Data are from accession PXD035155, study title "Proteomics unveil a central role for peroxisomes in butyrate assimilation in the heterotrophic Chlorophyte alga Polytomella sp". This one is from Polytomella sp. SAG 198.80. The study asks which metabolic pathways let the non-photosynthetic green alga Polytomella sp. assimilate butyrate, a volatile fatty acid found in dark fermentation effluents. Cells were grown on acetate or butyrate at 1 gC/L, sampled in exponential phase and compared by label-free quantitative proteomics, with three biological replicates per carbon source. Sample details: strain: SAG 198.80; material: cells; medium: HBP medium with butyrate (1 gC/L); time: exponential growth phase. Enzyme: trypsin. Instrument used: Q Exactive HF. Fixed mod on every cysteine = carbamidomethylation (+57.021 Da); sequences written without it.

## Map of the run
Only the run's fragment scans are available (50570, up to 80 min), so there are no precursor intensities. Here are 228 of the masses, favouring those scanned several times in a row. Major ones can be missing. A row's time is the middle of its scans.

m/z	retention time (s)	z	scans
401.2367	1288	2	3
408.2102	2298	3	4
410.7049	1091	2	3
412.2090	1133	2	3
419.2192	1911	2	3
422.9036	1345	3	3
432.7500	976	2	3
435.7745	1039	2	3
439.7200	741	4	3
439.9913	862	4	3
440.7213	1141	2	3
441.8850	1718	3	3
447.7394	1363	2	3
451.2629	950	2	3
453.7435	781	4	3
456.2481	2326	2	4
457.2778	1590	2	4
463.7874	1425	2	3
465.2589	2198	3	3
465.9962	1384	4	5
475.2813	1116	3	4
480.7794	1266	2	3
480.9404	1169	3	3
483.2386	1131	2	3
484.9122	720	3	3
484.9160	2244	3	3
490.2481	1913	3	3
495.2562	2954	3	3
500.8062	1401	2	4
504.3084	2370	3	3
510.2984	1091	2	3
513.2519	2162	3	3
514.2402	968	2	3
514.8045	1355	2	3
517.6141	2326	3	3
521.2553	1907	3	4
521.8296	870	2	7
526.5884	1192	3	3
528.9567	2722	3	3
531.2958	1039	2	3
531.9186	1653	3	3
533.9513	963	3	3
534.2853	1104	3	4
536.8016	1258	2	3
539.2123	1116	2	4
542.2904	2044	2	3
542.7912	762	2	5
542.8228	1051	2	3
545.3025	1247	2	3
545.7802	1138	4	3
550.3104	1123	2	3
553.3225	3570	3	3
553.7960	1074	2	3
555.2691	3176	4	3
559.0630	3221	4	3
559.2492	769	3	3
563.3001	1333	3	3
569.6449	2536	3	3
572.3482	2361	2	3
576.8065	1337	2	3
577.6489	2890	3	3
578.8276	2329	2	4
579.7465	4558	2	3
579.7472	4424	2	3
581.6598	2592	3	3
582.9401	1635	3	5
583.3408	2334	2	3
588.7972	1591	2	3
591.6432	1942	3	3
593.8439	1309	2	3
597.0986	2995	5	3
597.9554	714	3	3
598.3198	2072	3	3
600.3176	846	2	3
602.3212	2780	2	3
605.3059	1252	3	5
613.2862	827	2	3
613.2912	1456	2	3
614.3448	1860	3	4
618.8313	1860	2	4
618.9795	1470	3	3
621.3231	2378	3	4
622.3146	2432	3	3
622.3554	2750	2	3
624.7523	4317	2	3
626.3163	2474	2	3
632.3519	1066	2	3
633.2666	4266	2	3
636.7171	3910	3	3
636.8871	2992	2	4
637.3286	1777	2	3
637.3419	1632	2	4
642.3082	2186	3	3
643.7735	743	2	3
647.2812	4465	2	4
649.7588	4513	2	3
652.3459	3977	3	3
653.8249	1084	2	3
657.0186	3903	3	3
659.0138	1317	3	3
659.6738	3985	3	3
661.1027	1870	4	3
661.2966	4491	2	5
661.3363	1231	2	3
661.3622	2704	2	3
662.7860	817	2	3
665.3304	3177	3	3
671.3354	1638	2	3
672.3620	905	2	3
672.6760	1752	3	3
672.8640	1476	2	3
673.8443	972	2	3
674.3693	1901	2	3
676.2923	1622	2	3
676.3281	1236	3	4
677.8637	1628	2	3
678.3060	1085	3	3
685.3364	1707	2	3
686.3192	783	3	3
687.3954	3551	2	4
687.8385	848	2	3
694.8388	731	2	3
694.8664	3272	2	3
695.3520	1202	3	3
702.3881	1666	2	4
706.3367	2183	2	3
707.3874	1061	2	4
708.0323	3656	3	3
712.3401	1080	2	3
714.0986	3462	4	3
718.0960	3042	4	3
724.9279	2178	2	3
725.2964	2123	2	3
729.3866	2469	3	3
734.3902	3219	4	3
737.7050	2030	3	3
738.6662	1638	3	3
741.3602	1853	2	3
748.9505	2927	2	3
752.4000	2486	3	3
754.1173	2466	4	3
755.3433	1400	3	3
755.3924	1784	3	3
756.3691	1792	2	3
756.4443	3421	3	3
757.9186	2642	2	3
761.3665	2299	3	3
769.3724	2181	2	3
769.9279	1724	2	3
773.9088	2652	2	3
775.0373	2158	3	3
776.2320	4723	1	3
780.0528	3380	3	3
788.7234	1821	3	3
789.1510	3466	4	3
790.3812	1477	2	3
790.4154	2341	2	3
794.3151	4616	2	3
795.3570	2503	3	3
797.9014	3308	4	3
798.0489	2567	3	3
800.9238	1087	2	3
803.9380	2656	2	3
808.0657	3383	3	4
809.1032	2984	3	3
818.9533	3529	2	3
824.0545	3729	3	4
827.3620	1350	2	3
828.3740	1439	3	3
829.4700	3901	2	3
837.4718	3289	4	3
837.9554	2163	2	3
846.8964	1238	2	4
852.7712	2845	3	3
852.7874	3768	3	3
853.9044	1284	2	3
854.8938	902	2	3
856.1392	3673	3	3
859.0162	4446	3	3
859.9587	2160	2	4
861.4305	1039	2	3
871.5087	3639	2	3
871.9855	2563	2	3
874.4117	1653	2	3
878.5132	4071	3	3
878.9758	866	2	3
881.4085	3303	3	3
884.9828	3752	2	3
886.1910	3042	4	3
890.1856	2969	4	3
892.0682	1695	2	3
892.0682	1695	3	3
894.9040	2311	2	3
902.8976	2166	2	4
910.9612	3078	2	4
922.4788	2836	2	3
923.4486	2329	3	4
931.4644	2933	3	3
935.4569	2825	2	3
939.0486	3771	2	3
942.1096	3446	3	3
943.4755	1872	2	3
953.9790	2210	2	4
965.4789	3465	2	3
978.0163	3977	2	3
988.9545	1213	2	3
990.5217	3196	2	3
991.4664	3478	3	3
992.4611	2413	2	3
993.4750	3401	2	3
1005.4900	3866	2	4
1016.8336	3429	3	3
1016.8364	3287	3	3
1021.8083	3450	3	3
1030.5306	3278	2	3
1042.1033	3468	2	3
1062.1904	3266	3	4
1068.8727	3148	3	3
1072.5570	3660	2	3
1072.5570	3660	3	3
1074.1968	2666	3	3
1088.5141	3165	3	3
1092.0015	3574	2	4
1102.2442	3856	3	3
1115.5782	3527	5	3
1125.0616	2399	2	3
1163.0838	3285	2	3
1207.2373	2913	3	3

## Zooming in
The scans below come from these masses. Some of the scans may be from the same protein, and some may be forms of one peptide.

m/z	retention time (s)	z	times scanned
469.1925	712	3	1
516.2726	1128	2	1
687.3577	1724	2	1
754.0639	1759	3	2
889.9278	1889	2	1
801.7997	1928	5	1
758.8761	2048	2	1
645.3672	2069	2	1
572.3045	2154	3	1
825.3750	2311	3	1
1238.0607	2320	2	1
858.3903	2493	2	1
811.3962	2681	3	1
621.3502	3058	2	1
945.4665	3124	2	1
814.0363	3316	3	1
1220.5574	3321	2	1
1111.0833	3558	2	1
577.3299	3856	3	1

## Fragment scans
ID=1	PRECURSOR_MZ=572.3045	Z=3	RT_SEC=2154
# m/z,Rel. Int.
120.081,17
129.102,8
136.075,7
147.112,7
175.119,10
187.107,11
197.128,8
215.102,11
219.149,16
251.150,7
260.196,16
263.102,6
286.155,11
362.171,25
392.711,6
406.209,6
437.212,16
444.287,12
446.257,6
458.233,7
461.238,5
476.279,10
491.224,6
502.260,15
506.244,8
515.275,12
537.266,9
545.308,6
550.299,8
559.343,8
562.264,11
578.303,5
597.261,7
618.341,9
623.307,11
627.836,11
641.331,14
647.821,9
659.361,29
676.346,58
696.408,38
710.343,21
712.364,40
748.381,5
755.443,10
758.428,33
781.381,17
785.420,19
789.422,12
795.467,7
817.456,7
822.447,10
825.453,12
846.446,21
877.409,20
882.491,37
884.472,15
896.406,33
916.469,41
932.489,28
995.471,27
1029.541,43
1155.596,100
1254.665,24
Best candidate: VFDVVGSESVHLADLK, probability 99%
Marked peaks:
| m/z | ion |
|---|---|
| 147.112 | y1 |
| 260.196 | y2 |
| 446.257 | y4 |
| 559.343 | y5 |
| 696.408 | y6 |
| 795.467 | y7 |
| 1155.596 | y11 |
| 578.303 | y11^2 |
| 1254.665 | y12 |
| 627.836 | y12^2 |
| 362.171 | b3 |
| 461.238 | b4 |
| 129.102 | y1-H2O |
| 219.149 | a2 |
| 437.212 | HLAD internal |
| 120.081 | imm. F |

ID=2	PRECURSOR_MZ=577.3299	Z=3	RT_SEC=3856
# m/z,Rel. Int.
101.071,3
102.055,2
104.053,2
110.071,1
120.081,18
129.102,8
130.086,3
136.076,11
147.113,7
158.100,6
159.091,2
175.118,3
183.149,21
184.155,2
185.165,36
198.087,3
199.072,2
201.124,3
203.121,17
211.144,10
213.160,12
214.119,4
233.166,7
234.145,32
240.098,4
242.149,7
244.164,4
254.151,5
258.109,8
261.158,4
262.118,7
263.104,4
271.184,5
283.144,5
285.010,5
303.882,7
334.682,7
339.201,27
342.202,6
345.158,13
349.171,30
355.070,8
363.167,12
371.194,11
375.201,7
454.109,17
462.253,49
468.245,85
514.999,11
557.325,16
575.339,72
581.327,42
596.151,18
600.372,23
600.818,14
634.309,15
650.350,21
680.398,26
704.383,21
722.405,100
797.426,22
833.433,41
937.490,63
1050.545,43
Best candidate: IVPIQELSQFLLDSK, probability 99%
Marked peaks:
| m/z | ion |
|---|---|
| 147.113 | y1 |
| 234.145 | y2 |
| 349.171 | y3 |
| 462.253 | y4 |
| 575.339 | y5 |
| 722.405 | y6 |
| 937.490 | y8 |
| 213.160 | b2 |
| 680.398 | b6 |
| 129.102 | y1-H2O |
| 130.086 | y1-NH3 |
| 557.325 | y5-H2O |
| 833.433 | y7-NH3 |
| 185.165 | a2 |
| 183.149 | PI-CO internal |
| 201.124 | LS internal |
| 211.144 | PI internal |
| 233.166 | FL-CO internal |
| 240.098 | QE-H2O internal |
| 242.149 | IQ internal |
| 258.109 | QE internal |
| 261.158 | FL internal |
| 339.201 | PIQ internal |
| 342.202 | LLD internal |
| 345.158 | SQF-H2O internal |
| 363.167 | SQF internal |
| 371.194 | IQE internal |
| 468.245 | PIQE internal |
| 581.327 | PIQEL internal |
| 101.071 | imm. Q |
| 102.055 | imm. E |
| 120.081 | imm. F |
| 184.155 | PI-CO internal 13C |

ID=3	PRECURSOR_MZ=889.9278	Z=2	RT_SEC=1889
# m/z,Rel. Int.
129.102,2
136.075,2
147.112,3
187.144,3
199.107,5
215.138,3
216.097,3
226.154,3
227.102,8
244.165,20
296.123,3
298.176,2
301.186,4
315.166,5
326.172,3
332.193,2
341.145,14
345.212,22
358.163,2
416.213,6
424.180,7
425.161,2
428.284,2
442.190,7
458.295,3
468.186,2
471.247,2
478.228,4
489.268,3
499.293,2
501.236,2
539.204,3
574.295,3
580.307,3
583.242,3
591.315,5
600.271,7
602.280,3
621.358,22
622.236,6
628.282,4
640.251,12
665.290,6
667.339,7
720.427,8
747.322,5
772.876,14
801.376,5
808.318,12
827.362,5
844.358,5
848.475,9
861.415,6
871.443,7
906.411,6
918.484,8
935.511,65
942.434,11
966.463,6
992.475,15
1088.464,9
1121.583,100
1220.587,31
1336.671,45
Best candidate: ESPENTWSQVYITPK, probability 90%
Marked peaks:
| m/z | ion |
|---|---|
| 147.112 | y1 |
| 244.165 | y2 |
| 345.212 | y3 |
| 458.295 | y4 |
| 621.358 | y5 |
| 720.427 | y6 |
| 848.475 | y7 |
| 935.511 | y8 |
| 1121.583 | y9 |
| 1336.671 | y11 |
| 844.358 | b7 |
| 129.102 | y1-H2O |
| 226.154 | y2-H2O |
| 918.484 | y8-NH3 |
| 772.876 | y13-H2O^2 |
| 296.123 | b3-H2O |
| 425.161 | b4-H2O |
| 539.204 | b5-H2O |
| 640.251 | b6-H2O |
| 187.144 | IT-CO internal |
| 199.107 | TP internal |
| 215.138 | IT internal |
| 216.097 | NT internal |
| 227.102 | PE internal |
| 315.166 | SQV internal |
| 341.145 | PEN internal |
| 442.190 | PENT internal |
| 478.228 | SQVY internal |
| 136.075 | imm. Y |

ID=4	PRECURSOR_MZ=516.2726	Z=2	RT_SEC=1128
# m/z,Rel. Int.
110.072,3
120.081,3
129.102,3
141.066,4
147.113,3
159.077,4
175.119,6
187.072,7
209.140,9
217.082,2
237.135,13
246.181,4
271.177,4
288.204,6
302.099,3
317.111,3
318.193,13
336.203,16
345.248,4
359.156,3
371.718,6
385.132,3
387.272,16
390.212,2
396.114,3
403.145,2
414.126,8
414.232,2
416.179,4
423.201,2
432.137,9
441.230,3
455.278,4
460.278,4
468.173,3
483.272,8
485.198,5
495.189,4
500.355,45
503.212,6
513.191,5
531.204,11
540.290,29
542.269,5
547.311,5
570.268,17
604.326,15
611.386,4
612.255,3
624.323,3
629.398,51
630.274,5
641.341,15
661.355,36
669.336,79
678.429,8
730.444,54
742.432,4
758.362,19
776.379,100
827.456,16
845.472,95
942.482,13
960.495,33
Best candidate: ADDTELVIR, probability 99%
Marked peaks:
| m/z | ion |
|---|---|
| 175.119 | y1 |
| 288.204 | y2 |
| 387.272 | y3 |
| 500.355 | y4 |
| 629.398 | y5 |
| 730.444 | y6 |
| 845.472 | y7 |
| 960.495 | y8 |
| 187.072 | b2 |
| 302.099 | b3 |
| 403.145 | b4 |
| 271.177 | y2-NH3 |
| 611.386 | y5-H2O |
| 827.456 | y7-H2O |
| 414.232 | y7-H2O^2 |
| 942.482 | y8-H2O |
| 385.132 | b4-H2O |
| 159.077 | a2 |
| 217.082 | DT internal |

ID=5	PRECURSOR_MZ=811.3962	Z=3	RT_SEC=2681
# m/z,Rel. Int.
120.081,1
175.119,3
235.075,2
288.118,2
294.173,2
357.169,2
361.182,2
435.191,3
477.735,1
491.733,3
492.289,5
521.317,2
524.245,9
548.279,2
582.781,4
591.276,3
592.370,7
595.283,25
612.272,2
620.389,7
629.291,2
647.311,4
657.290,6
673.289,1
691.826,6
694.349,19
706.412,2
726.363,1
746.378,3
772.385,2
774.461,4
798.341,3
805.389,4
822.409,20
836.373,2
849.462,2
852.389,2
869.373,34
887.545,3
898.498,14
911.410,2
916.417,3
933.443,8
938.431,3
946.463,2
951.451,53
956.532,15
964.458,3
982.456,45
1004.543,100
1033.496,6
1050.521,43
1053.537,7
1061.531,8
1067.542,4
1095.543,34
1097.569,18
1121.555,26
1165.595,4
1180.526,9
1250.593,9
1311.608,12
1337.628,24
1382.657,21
Best candidate: AGEERNPDLISEAVEQVAYADR, probability 99%
Marked peaks:
| m/z | ion |
|---|---|
| 175.119 | y1 |
| 361.182 | y3 |
| 524.245 | y4 |
| 595.283 | y5 |
| 694.349 | y6 |
| 822.409 | y7 |
| 951.451 | y8 |
| 1050.521 | y9 |
| 1121.555 | y10 |
| 1250.593 | y11 |
| 1337.628 | y12 |
| 657.290 | b6 |
| 869.373 | b8 |
| 435.191 | b8^2 |
| 982.456 | b9 |
| 491.733 | b9^2 |
| 1095.543 | b10 |
| 548.279 | b10^2 |
| 1311.608 | b12 |
| 1382.657 | b13 |
| 691.826 | b13^2 |
| 933.443 | y8-H2O |
| 1033.496 | y9-NH3 |
| 582.781 | b11-H2O^2 |
| 647.311 | b12-H2O^2 |
| 946.463 | b18-NH3^2 |
| 1067.542 | a10 |
| 805.389 | precursor-H2O^3 |
| 288.118 | SEA internal |

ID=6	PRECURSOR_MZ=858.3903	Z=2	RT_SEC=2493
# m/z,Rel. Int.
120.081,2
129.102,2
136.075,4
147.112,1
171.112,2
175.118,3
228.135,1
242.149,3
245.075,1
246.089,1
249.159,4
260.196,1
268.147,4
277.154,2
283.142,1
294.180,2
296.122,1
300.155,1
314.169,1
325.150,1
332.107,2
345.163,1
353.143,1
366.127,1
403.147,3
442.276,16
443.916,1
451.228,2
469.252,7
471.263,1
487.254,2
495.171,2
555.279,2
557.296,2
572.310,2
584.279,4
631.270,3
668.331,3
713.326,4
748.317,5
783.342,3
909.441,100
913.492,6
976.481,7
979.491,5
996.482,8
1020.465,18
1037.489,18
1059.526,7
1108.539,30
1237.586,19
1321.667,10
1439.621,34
Best candidate: IYSDEAQPVEDFFR, probability 90%
Marked peaks:
| m/z | ion |
|---|---|
| 175.118 | y1 |
| 469.252 | y3 |
| 584.279 | y4 |
| 713.326 | y5 |
| 909.441 | y7 |
| 1037.489 | y8 |
| 1108.539 | y9 |
| 1237.586 | y10 |
| 1439.621 | y12 |
| 277.154 | b2 |
| 1020.465 | y8-NH3 |
| 249.159 | a2 |
| 245.075 | DE internal |
| 332.107 | SDE internal |
| 366.127 | YSD internal |
| 403.147 | SDEA internal |
| 495.171 | YSDE internal |
| 120.081 | imm. F |
| 136.075 | imm. Y |

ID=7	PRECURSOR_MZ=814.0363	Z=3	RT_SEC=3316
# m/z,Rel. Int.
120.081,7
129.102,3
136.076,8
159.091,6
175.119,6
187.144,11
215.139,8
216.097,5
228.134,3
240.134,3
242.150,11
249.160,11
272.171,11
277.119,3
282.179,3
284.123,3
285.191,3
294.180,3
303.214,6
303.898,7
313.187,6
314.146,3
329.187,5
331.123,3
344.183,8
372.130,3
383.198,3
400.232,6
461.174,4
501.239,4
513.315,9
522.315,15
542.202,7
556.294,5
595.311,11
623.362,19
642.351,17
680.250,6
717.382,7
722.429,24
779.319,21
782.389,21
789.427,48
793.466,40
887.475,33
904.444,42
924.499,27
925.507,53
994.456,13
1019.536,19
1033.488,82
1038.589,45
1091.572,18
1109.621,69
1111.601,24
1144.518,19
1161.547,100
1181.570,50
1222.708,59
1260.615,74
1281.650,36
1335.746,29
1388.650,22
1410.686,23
Best candidate: SDQYDAVWSQVQEDFELQPR, probability 99%
Marked peaks:
| m/z | ion |
|---|---|
| 175.119 | y1 |
| 272.171 | y2 |
| 400.232 | y3 |
| 513.315 | y4 |
| 642.351 | y5 |
| 789.427 | y6 |
| 904.444 | y7 |
| 1033.488 | y8 |
| 1161.547 | y9 |
| 1260.615 | y10 |
| 331.123 | b3 |
| 680.250 | b6 |
| 779.319 | b7 |
| 383.198 | y3-NH3 |
| 1144.518 | y9-NH3 |
| 120.081 | imm. F |
| 136.076 | imm. Y |
| 159.091 | imm. W |

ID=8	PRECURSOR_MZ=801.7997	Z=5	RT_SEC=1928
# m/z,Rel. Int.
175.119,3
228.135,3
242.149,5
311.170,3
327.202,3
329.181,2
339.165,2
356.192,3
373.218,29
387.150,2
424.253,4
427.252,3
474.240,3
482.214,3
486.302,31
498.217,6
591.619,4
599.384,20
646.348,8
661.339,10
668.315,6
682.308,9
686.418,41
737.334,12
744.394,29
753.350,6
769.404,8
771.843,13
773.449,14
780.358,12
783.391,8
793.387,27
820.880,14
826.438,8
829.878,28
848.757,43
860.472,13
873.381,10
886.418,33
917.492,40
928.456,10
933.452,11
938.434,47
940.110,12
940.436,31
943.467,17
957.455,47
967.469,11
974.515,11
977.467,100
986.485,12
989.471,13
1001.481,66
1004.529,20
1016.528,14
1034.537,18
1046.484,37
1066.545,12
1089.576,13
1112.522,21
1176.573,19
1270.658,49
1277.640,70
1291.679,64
Best candidate: IPGCNVALEHEDHSVLIINHPPTPSSDASGSSSLLPTR, probability 90%
Marked peaks:
| m/z | ion |
|---|---|
| 175.119 | y1 |
| 373.218 | y3 |
| 486.302 | y4 |
| 599.384 | y5 |
| 686.418 | y6 |
| 773.449 | y7 |
| 860.472 | y8 |
| 917.492 | y9 |
| 1004.529 | y10 |
| 1277.640 | y13 |
| 668.315 | b12^2 |
| 780.358 | b14^2 |
| 829.878 | b15^2 |
| 886.418 | b16^2 |
| 848.757 | b23^3 |
| 977.467 | b27^3 |
| 356.192 | y3-NH3 |
| 771.843 | b14-NH3^2 |
| 820.880 | b15-H2O^2 |
| 228.135 | IN internal |
| 387.150 | PSSD internal |

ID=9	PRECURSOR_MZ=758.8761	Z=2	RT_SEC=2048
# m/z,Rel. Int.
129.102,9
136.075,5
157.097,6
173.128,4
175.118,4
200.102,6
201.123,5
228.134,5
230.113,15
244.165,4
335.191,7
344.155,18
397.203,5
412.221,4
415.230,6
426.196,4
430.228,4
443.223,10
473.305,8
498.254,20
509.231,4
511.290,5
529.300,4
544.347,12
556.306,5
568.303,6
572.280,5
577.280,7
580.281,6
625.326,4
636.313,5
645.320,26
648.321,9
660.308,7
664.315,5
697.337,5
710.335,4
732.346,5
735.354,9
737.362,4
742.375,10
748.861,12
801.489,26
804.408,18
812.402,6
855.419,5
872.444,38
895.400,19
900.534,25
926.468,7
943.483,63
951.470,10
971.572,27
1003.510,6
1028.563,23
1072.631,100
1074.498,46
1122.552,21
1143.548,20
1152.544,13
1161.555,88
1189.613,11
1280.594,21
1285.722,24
Best candidate: GVAQSMALNFYTSK, probability 99%
Marked peaks:
| m/z | ion |
|---|---|
| 335.191 | y3 |
| 498.254 | y4 |
| 645.320 | y5 |
| 943.483 | y8 |
| 1161.555 | y10 |
| 157.097 | b2 |
| 228.134 | b3 |
| 443.223 | b5 |
| 1143.548 | y10-H2O |
| 572.280 | y10-H2O^2 |
| 426.196 | b5-NH3 |
| 129.102 | a2 |
| 415.230 | a5 |
| 136.075 | imm. Y |
Probable second peptide in the scan: TQNVTAVSAVANIVK (2+, m/z 757.93): b2 230.113, b3 344.155, y4 473.305, y5 544.347, b9 872.444, y11 1072.631

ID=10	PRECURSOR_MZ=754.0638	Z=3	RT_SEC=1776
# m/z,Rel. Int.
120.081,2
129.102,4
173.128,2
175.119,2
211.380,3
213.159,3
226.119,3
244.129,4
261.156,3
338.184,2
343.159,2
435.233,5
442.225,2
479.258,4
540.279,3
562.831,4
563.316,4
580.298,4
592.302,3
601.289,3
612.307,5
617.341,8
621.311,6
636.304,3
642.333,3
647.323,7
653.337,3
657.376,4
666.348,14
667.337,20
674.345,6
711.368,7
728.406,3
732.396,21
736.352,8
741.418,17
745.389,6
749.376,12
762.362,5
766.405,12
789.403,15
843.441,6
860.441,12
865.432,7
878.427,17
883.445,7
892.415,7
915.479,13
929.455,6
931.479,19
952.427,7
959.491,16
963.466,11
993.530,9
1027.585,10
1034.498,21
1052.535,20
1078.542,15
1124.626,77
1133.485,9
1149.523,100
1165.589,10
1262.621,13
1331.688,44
Best candidate: TVPGSTVTSVPGVFAAGDVQDKK, probability 90%
Marked peaks:
| m/z | ion |
|---|---|
| 789.403 | y7 |
| 860.441 | y8 |
| 931.479 | y9 |
| 1078.542 | y10 |
| 1331.688 | y13 |
| 666.348 | y13^2 |
| 442.225 | b5 |
| 642.333 | b7 |
| 129.102 | y1-H2O |
| 580.298 | y11-H2O^2 |
| 173.128 | a2 |
| 343.159 | DVQ internal |
| 120.081 | imm. F |

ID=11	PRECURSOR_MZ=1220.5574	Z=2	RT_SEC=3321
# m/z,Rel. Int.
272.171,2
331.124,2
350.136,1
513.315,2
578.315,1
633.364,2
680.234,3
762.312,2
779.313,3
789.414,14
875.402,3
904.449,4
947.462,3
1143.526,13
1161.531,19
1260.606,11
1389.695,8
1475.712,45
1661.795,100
Same neutral mass as scan 7, in a different charge state and at about the same time. Recurring here: that scan's b3, b7, y2, y4, y6, y7, y9 and y10.
Best candidate: SDQYDAVWSQVQEDFELQPR, probability 90%
Marked peaks:
| m/z | ion |
|---|---|
| 272.171 | y2 |
| 513.315 | y4 |
| 789.414 | y6 |
| 904.449 | y7 |
| 1161.531 | y9 |
| 1260.606 | y10 |
| 1475.712 | y12 |
| 1661.795 | y13 |
| 331.124 | b3 |
| 779.313 | b7 |
| 1143.526 | y9-H2O |
| 350.136 | YDA internal |

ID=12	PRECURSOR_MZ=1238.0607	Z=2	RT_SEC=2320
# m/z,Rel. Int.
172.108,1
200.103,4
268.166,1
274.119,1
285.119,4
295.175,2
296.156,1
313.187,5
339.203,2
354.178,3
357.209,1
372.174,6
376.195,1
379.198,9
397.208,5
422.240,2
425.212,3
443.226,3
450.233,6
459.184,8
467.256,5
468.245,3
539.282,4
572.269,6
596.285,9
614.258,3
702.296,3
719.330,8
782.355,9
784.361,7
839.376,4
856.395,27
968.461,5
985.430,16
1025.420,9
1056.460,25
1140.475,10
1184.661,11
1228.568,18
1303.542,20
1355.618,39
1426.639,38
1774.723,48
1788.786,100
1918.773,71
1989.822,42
Best candidate: QAITAAGSGCMAGLEAEHFISSHE via the M+1 peak, probability 99%
Marked peaks:
| m/z | ion |
|---|---|
| 285.119 | y2 |
| 459.184 | y4 |
| 572.269 | y5 |
| 719.330 | y6 |
| 856.395 | y7 |
| 985.430 | y8 |
| 1056.460 | y9 |
| 1355.618 | y12 |
| 1426.639 | y13 |
| 1774.723 | y16 |
| 1918.773 | y18 |
| 1989.822 | y19 |
| 200.103 | b2 |
| 313.187 | b3 |
| 295.175 | b3-H2O |
| 296.156 | b3-NH3 |
| 397.208 | b4-NH3 |
| 467.256 | b5-H2O |
| 468.245 | b5-NH3 |
| 539.282 | b6-NH3 |
| 172.108 | a2 |
| 1228.568 | precursor-H2O^2 |
| 357.209 | AITA internal |
| 425.212 | ISSH internal |

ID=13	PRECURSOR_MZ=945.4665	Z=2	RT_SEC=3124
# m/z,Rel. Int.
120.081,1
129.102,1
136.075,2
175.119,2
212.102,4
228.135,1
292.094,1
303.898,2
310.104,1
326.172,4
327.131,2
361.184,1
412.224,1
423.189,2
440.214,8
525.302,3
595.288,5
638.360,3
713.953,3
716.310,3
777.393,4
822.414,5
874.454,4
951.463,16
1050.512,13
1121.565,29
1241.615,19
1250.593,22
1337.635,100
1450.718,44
Compared with scan 5, the neutral mass is about 542.25 Da lighter. The peaks in common include scan 5's y3, y5, y7, y8, y9, y10, y11 and y12. Shifted by that mass: that scan's b8 to 327.131 (b3 here), b9 to 440.214 (b4 here).
Best candidate: NPDLISEAVEQVAYADR, probability 99%
Marked peaks:
| m/z | ion |
|---|---|
| 175.119 | y1 |
| 361.184 | y3 |
| 595.288 | y5 |
| 822.414 | y7 |
| 951.463 | y8 |
| 1050.512 | y9 |
| 1121.565 | y10 |
| 1250.593 | y11 |
| 1337.635 | y12 |
| 1450.718 | y13 |
| 212.102 | b2 |
| 327.131 | b3 |
| 440.214 | b4 |
| 310.104 | b3-NH3 |
| 423.189 | b4-NH3 |
| 228.135 | QV internal |
| 326.172 | PDL internal |
| 136.075 | imm. Y |

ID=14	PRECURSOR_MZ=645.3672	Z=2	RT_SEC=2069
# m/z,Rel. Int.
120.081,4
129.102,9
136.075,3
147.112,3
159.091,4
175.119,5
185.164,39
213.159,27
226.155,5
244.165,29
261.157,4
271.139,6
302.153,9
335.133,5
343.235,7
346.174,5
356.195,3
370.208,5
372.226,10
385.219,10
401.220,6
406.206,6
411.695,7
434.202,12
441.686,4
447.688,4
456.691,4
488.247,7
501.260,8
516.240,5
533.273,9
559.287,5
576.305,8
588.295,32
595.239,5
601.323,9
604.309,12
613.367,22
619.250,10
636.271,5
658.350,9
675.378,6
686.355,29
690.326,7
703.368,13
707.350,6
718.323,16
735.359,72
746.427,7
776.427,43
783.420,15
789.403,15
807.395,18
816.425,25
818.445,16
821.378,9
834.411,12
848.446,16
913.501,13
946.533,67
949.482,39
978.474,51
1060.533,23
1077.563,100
Best candidate: IVMGLYGNVVPK, probability 99%
Marked peaks:
| m/z | ion |
|---|---|
| 147.112 | y1 |
| 244.165 | y2 |
| 343.235 | y3 |
| 613.367 | y6 |
| 776.427 | y7 |
| 946.533 | y9 |
| 1077.563 | y10 |
| 213.159 | b2 |
| 401.220 | b4 |
| 129.102 | y1-H2O |
| 226.155 | y2-H2O |
| 185.164 | a2 |
| 271.139 | GNV internal |
| 302.153 | MGL internal |
| 335.133 | YGN internal |
| 370.208 | GNVV internal |
| 434.202 | YGNV internal |
| 136.075 | imm. Y |

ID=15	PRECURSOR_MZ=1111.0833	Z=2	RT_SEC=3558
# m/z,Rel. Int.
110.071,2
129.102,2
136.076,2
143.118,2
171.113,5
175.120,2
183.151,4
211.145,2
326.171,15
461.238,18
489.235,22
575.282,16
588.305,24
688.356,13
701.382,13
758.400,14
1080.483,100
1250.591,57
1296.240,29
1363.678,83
Best candidate: AVVPIDYVLGIGGYDINNAEK via the M+1 peak, probability 90%
Marked peaks:
| m/z | ion |
|---|---|
| 461.238 | y4 |
| 575.282 | y5 |
| 688.356 | y6 |
| 1080.483 | y10 |
| 1250.591 | y12 |
| 1363.678 | y13 |
| 171.113 | b2 |
| 758.400 | b7 |
| 129.102 | y1-H2O |
| 143.118 | a2 |
| 326.171 | PID internal |
| 701.382 | PIDYVL internal |
| 136.076 | imm. Y |

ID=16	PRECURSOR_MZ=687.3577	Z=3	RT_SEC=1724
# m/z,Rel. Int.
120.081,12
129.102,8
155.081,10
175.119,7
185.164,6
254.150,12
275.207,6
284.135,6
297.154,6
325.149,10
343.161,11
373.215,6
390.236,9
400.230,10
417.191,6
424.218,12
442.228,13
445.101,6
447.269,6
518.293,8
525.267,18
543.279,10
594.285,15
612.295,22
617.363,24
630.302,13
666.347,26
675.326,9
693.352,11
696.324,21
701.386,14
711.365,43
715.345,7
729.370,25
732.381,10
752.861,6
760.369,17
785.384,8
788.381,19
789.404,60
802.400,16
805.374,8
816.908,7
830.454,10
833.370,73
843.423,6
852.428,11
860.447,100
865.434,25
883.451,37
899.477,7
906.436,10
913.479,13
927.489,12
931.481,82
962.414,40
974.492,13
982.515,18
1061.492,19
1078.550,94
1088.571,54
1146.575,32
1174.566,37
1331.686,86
Compared with scan 10, the neutral mass is about 200.12 Da lighter. Shared peaks include that scan's y7, y8, y9, y10, y13 and y13^2.
Best candidate: PGSTVTSVPGVFAAGDVQDKK, probability 99%
Marked peaks:
| m/z | ion |
|---|---|
| 275.207 | y2 |
| 390.236 | y3 |
| 518.293 | y4 |
| 617.363 | y5 |
| 732.381 | y6 |
| 789.404 | y7 |
| 860.447 | y8 |
| 931.481 | y9 |
| 1078.550 | y10 |
| 1331.686 | y13 |
| 666.347 | y13^2 |
| 155.081 | b2 |
| 343.161 | b4 |
| 442.228 | b5 |
| 543.279 | b6 |
| 630.302 | b7 |
| 729.370 | b8 |
| 883.451 | b10 |
| 982.515 | b11 |
| 129.102 | y1-H2O |
| 373.215 | y3-NH3 |
| 843.423 | y8-NH3 |
| 913.479 | y9-H2O |
| 325.149 | b4-H2O |
| 424.218 | b5-H2O |
| 525.267 | b6-H2O |
| 612.295 | b7-H2O |
| 711.365 | b8-H2O |
| 865.434 | b10-H2O |
| 254.150 | VPG internal |
| 120.081 | imm. F |

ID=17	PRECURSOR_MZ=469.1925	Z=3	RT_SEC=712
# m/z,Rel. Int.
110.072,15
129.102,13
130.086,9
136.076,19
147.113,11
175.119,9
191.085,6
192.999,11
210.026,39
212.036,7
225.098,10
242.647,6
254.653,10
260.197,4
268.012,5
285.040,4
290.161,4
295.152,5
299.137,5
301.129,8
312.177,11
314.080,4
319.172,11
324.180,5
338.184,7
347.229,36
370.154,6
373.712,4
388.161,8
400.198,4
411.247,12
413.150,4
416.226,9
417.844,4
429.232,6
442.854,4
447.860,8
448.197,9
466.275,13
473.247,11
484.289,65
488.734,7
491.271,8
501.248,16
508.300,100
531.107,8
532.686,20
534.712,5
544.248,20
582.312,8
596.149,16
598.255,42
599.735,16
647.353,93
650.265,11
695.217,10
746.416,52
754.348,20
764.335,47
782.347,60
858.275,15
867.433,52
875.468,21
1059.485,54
Best candidate: unassigned

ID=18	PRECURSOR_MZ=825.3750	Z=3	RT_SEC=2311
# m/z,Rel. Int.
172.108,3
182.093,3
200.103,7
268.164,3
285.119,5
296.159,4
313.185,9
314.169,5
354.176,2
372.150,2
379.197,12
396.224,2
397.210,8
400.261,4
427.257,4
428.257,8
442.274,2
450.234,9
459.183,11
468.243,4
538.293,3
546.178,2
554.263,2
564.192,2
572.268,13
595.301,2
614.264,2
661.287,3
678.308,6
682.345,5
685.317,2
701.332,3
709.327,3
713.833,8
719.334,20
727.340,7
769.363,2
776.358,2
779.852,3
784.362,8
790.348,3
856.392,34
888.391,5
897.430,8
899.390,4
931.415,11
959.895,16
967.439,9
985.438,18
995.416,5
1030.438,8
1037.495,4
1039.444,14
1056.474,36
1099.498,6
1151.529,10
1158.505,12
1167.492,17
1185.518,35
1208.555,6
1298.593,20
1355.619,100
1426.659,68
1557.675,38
Best candidate: QAITAAGSGCMAGLEAEHFISSHE, probability 99%
Marked peaks:
| m/z | ion |
|---|---|
| 285.119 | y2 |
| 372.150 | y3 |
| 459.183 | y4 |
| 572.268 | y5 |
| 719.334 | y6 |
| 856.392 | y7 |
| 985.438 | y8 |
| 1056.474 | y9 |
| 1185.518 | y10 |
| 1298.593 | y11 |
| 1355.619 | y12 |
| 678.308 | y12^2 |
| 1426.659 | y13 |
| 713.833 | y13^2 |
| 1557.675 | y14 |
| 959.895 | y18^2 |
| 995.416 | y19^2 |
| 200.103 | b2 |
| 313.185 | b3 |
| 554.263 | y5-H2O |
| 701.332 | y6-H2O |
| 967.439 | y8-H2O |
| 1167.492 | y10-H2O |
| 182.093 | b2-H2O |
| 296.159 | b3-NH3 |
| 396.224 | b4-H2O |
| 397.210 | b4-NH3 |
| 468.243 | b5-NH3 |
| 538.293 | b6-H2O |
| 682.345 | b8-H2O |
| 899.390 | b10-H2O |
| 1030.438 | b11-H2O |
| 1158.505 | b13-H2O |
| 172.108 | a2 |
| 314.169 | LEA internal |

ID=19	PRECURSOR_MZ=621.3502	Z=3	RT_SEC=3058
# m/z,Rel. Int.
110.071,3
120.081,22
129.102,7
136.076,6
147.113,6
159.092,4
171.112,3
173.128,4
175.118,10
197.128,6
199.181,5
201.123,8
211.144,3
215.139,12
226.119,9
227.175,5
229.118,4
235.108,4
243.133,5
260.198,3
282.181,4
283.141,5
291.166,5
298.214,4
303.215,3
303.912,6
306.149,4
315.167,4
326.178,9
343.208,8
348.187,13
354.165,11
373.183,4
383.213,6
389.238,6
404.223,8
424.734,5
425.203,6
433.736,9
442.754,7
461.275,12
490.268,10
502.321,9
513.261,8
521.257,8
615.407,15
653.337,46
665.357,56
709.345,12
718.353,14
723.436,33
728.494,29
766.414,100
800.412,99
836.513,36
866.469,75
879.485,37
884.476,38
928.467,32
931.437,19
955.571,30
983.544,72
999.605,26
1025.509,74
Best candidate: TDTRLPVTVITGFLGSGK, probability 90%
Marked peaks:
| m/z | ion |
|---|---|
| 147.113 | y1 |
| 291.166 | y3 |
| 348.187 | y4 |
| 461.275 | y5 |
| 665.357 | y7 |
| 766.414 | y8 |
| 879.485 | y9 |
| 884.476 | b8 |
| 442.754 | b8^2 |
| 983.544 | b9 |
| 129.102 | y1-H2O |
| 383.213 | b7-H2O^2 |
| 866.469 | b8-H2O |
| 433.736 | b8-H2O^2 |
| 171.112 | LG internal |
| 173.128 | VT-CO internal |
| 197.128 | PV internal |
| 201.123 | VT internal |
| 211.144 | LP internal |
| 215.139 | IT internal |
| 315.167 | LGSG internal |
| 373.183 | DTR internal |
| 120.081 | imm. F |

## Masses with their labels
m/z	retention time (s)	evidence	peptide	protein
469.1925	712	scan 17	unlabelled	-
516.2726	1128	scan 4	ADDTELVIR	adenylate kinase (A0A7S0VMY3)
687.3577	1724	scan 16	PGSTVTSVPGVFAAGDVQDKK	Thioredoxin reductase (A0A7S0V3V0)
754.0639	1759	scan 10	TVPGSTVTSVPGVFAAGDVQDKK	Thioredoxin reductase (A0A7S0V3V0)
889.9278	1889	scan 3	ESPENTWSQVYITPK	Protein transport protein SEC13 (A0A7S0YNX3)
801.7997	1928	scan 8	IPGCNVALEHEDHSVLIINHPPTPSSDASGSSSLLPTR	DUF155 domain-containing protein (A0A7S0UN55)
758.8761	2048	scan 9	GVAQSMALNFYTSK	DUF155 domain-containing protein (A0A7S0UN55)
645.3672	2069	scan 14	IVMGLYGNVVPK	Peptidyl-prolyl cis-trans isomerase (A0A7S0VMG7)
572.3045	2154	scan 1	VFDVVGSESVHLADLK	Protein transport protein SEC13 (A0A7S0YNX3)
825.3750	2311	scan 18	QAITAAGSGCMAGLEAEHFISSHE	Thioredoxin reductase (A0A7S0V3V0)
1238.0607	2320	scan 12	QAITAAGSGCMAGLEAEHFISSHE via the M+1 peak	Thioredoxin reductase (A0A7S0V3V0)
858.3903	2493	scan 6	IYSDEAQPVEDFFR	adenylate kinase (A0A7S0VMY3)
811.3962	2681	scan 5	AGEERNPDLISEAVEQVAYADR	CobW C-terminal domain-containing protein (A0A7S0YDA2)
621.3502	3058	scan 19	TDTRLPVTVITGFLGSGK	CobW C-terminal domain-containing protein (A0A7S0YDA2)
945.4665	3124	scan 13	NPDLISEAVEQVAYADR	CobW C-terminal domain-containing protein (A0A7S0YDA2)
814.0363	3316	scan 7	SDQYDAVWSQVQEDFELQPR	DUF155 domain-containing protein (A0A7S0UN55)
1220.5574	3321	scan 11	SDQYDAVWSQVQEDFELQPR	DUF155 domain-containing protein (A0A7S0UN55)
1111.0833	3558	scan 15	AVVPIDYVLGIGGYDINNAEK via the M+1 peak	CobW C-terminal domain-containing protein (A0A7S0YDA2)
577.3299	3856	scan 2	IVPIQELSQFLLDSK	DUF155 domain-containing protein (A0A7S0UN55)

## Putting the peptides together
- Scans 1 and 3: 2 peptides of Protein transport protein SEC13 (PPAR00522_LOCUS17943, A0A7S0YNX3, Polytomella parva). These scans cover residues 37-52 and 86-100 of its 322 residues.
- Scans 2, 7, 8, 9 and 11: 4 peptides of DUF155 domain-containing protein (PPAR00522_LOCUS354, A0A7S0UN55, Polytomella parva). These scans cover residues 156-193, 308-321, 392-411 and 419-433 of its 479 residues.
- Scans 4 and 6: 2 peptides of adenylate kinase (PPAR00522_LOCUS22526, A0A7S0VMY3, Polytomella parva). These scans cover residues 203-211 and 216-229 of its 259 residues.
- Scans 5, 13, 15 and 19: 4 peptides of CobW C-terminal domain-containing protein (PPAR00522_LOCUS6472, A0A7S0YDA2, Polytomella parva). These scans cover residues 58-75, 210-231 and 267-287 of its 484 residues.
- Scans 10, 12, 16 and 18: 3 peptides of Thioredoxin reductase (PPAR00522_LOCUS14287, A0A7S0V3V0, Polytomella parva). These scans cover residues 274-296 and 299-322 of its 322 residues.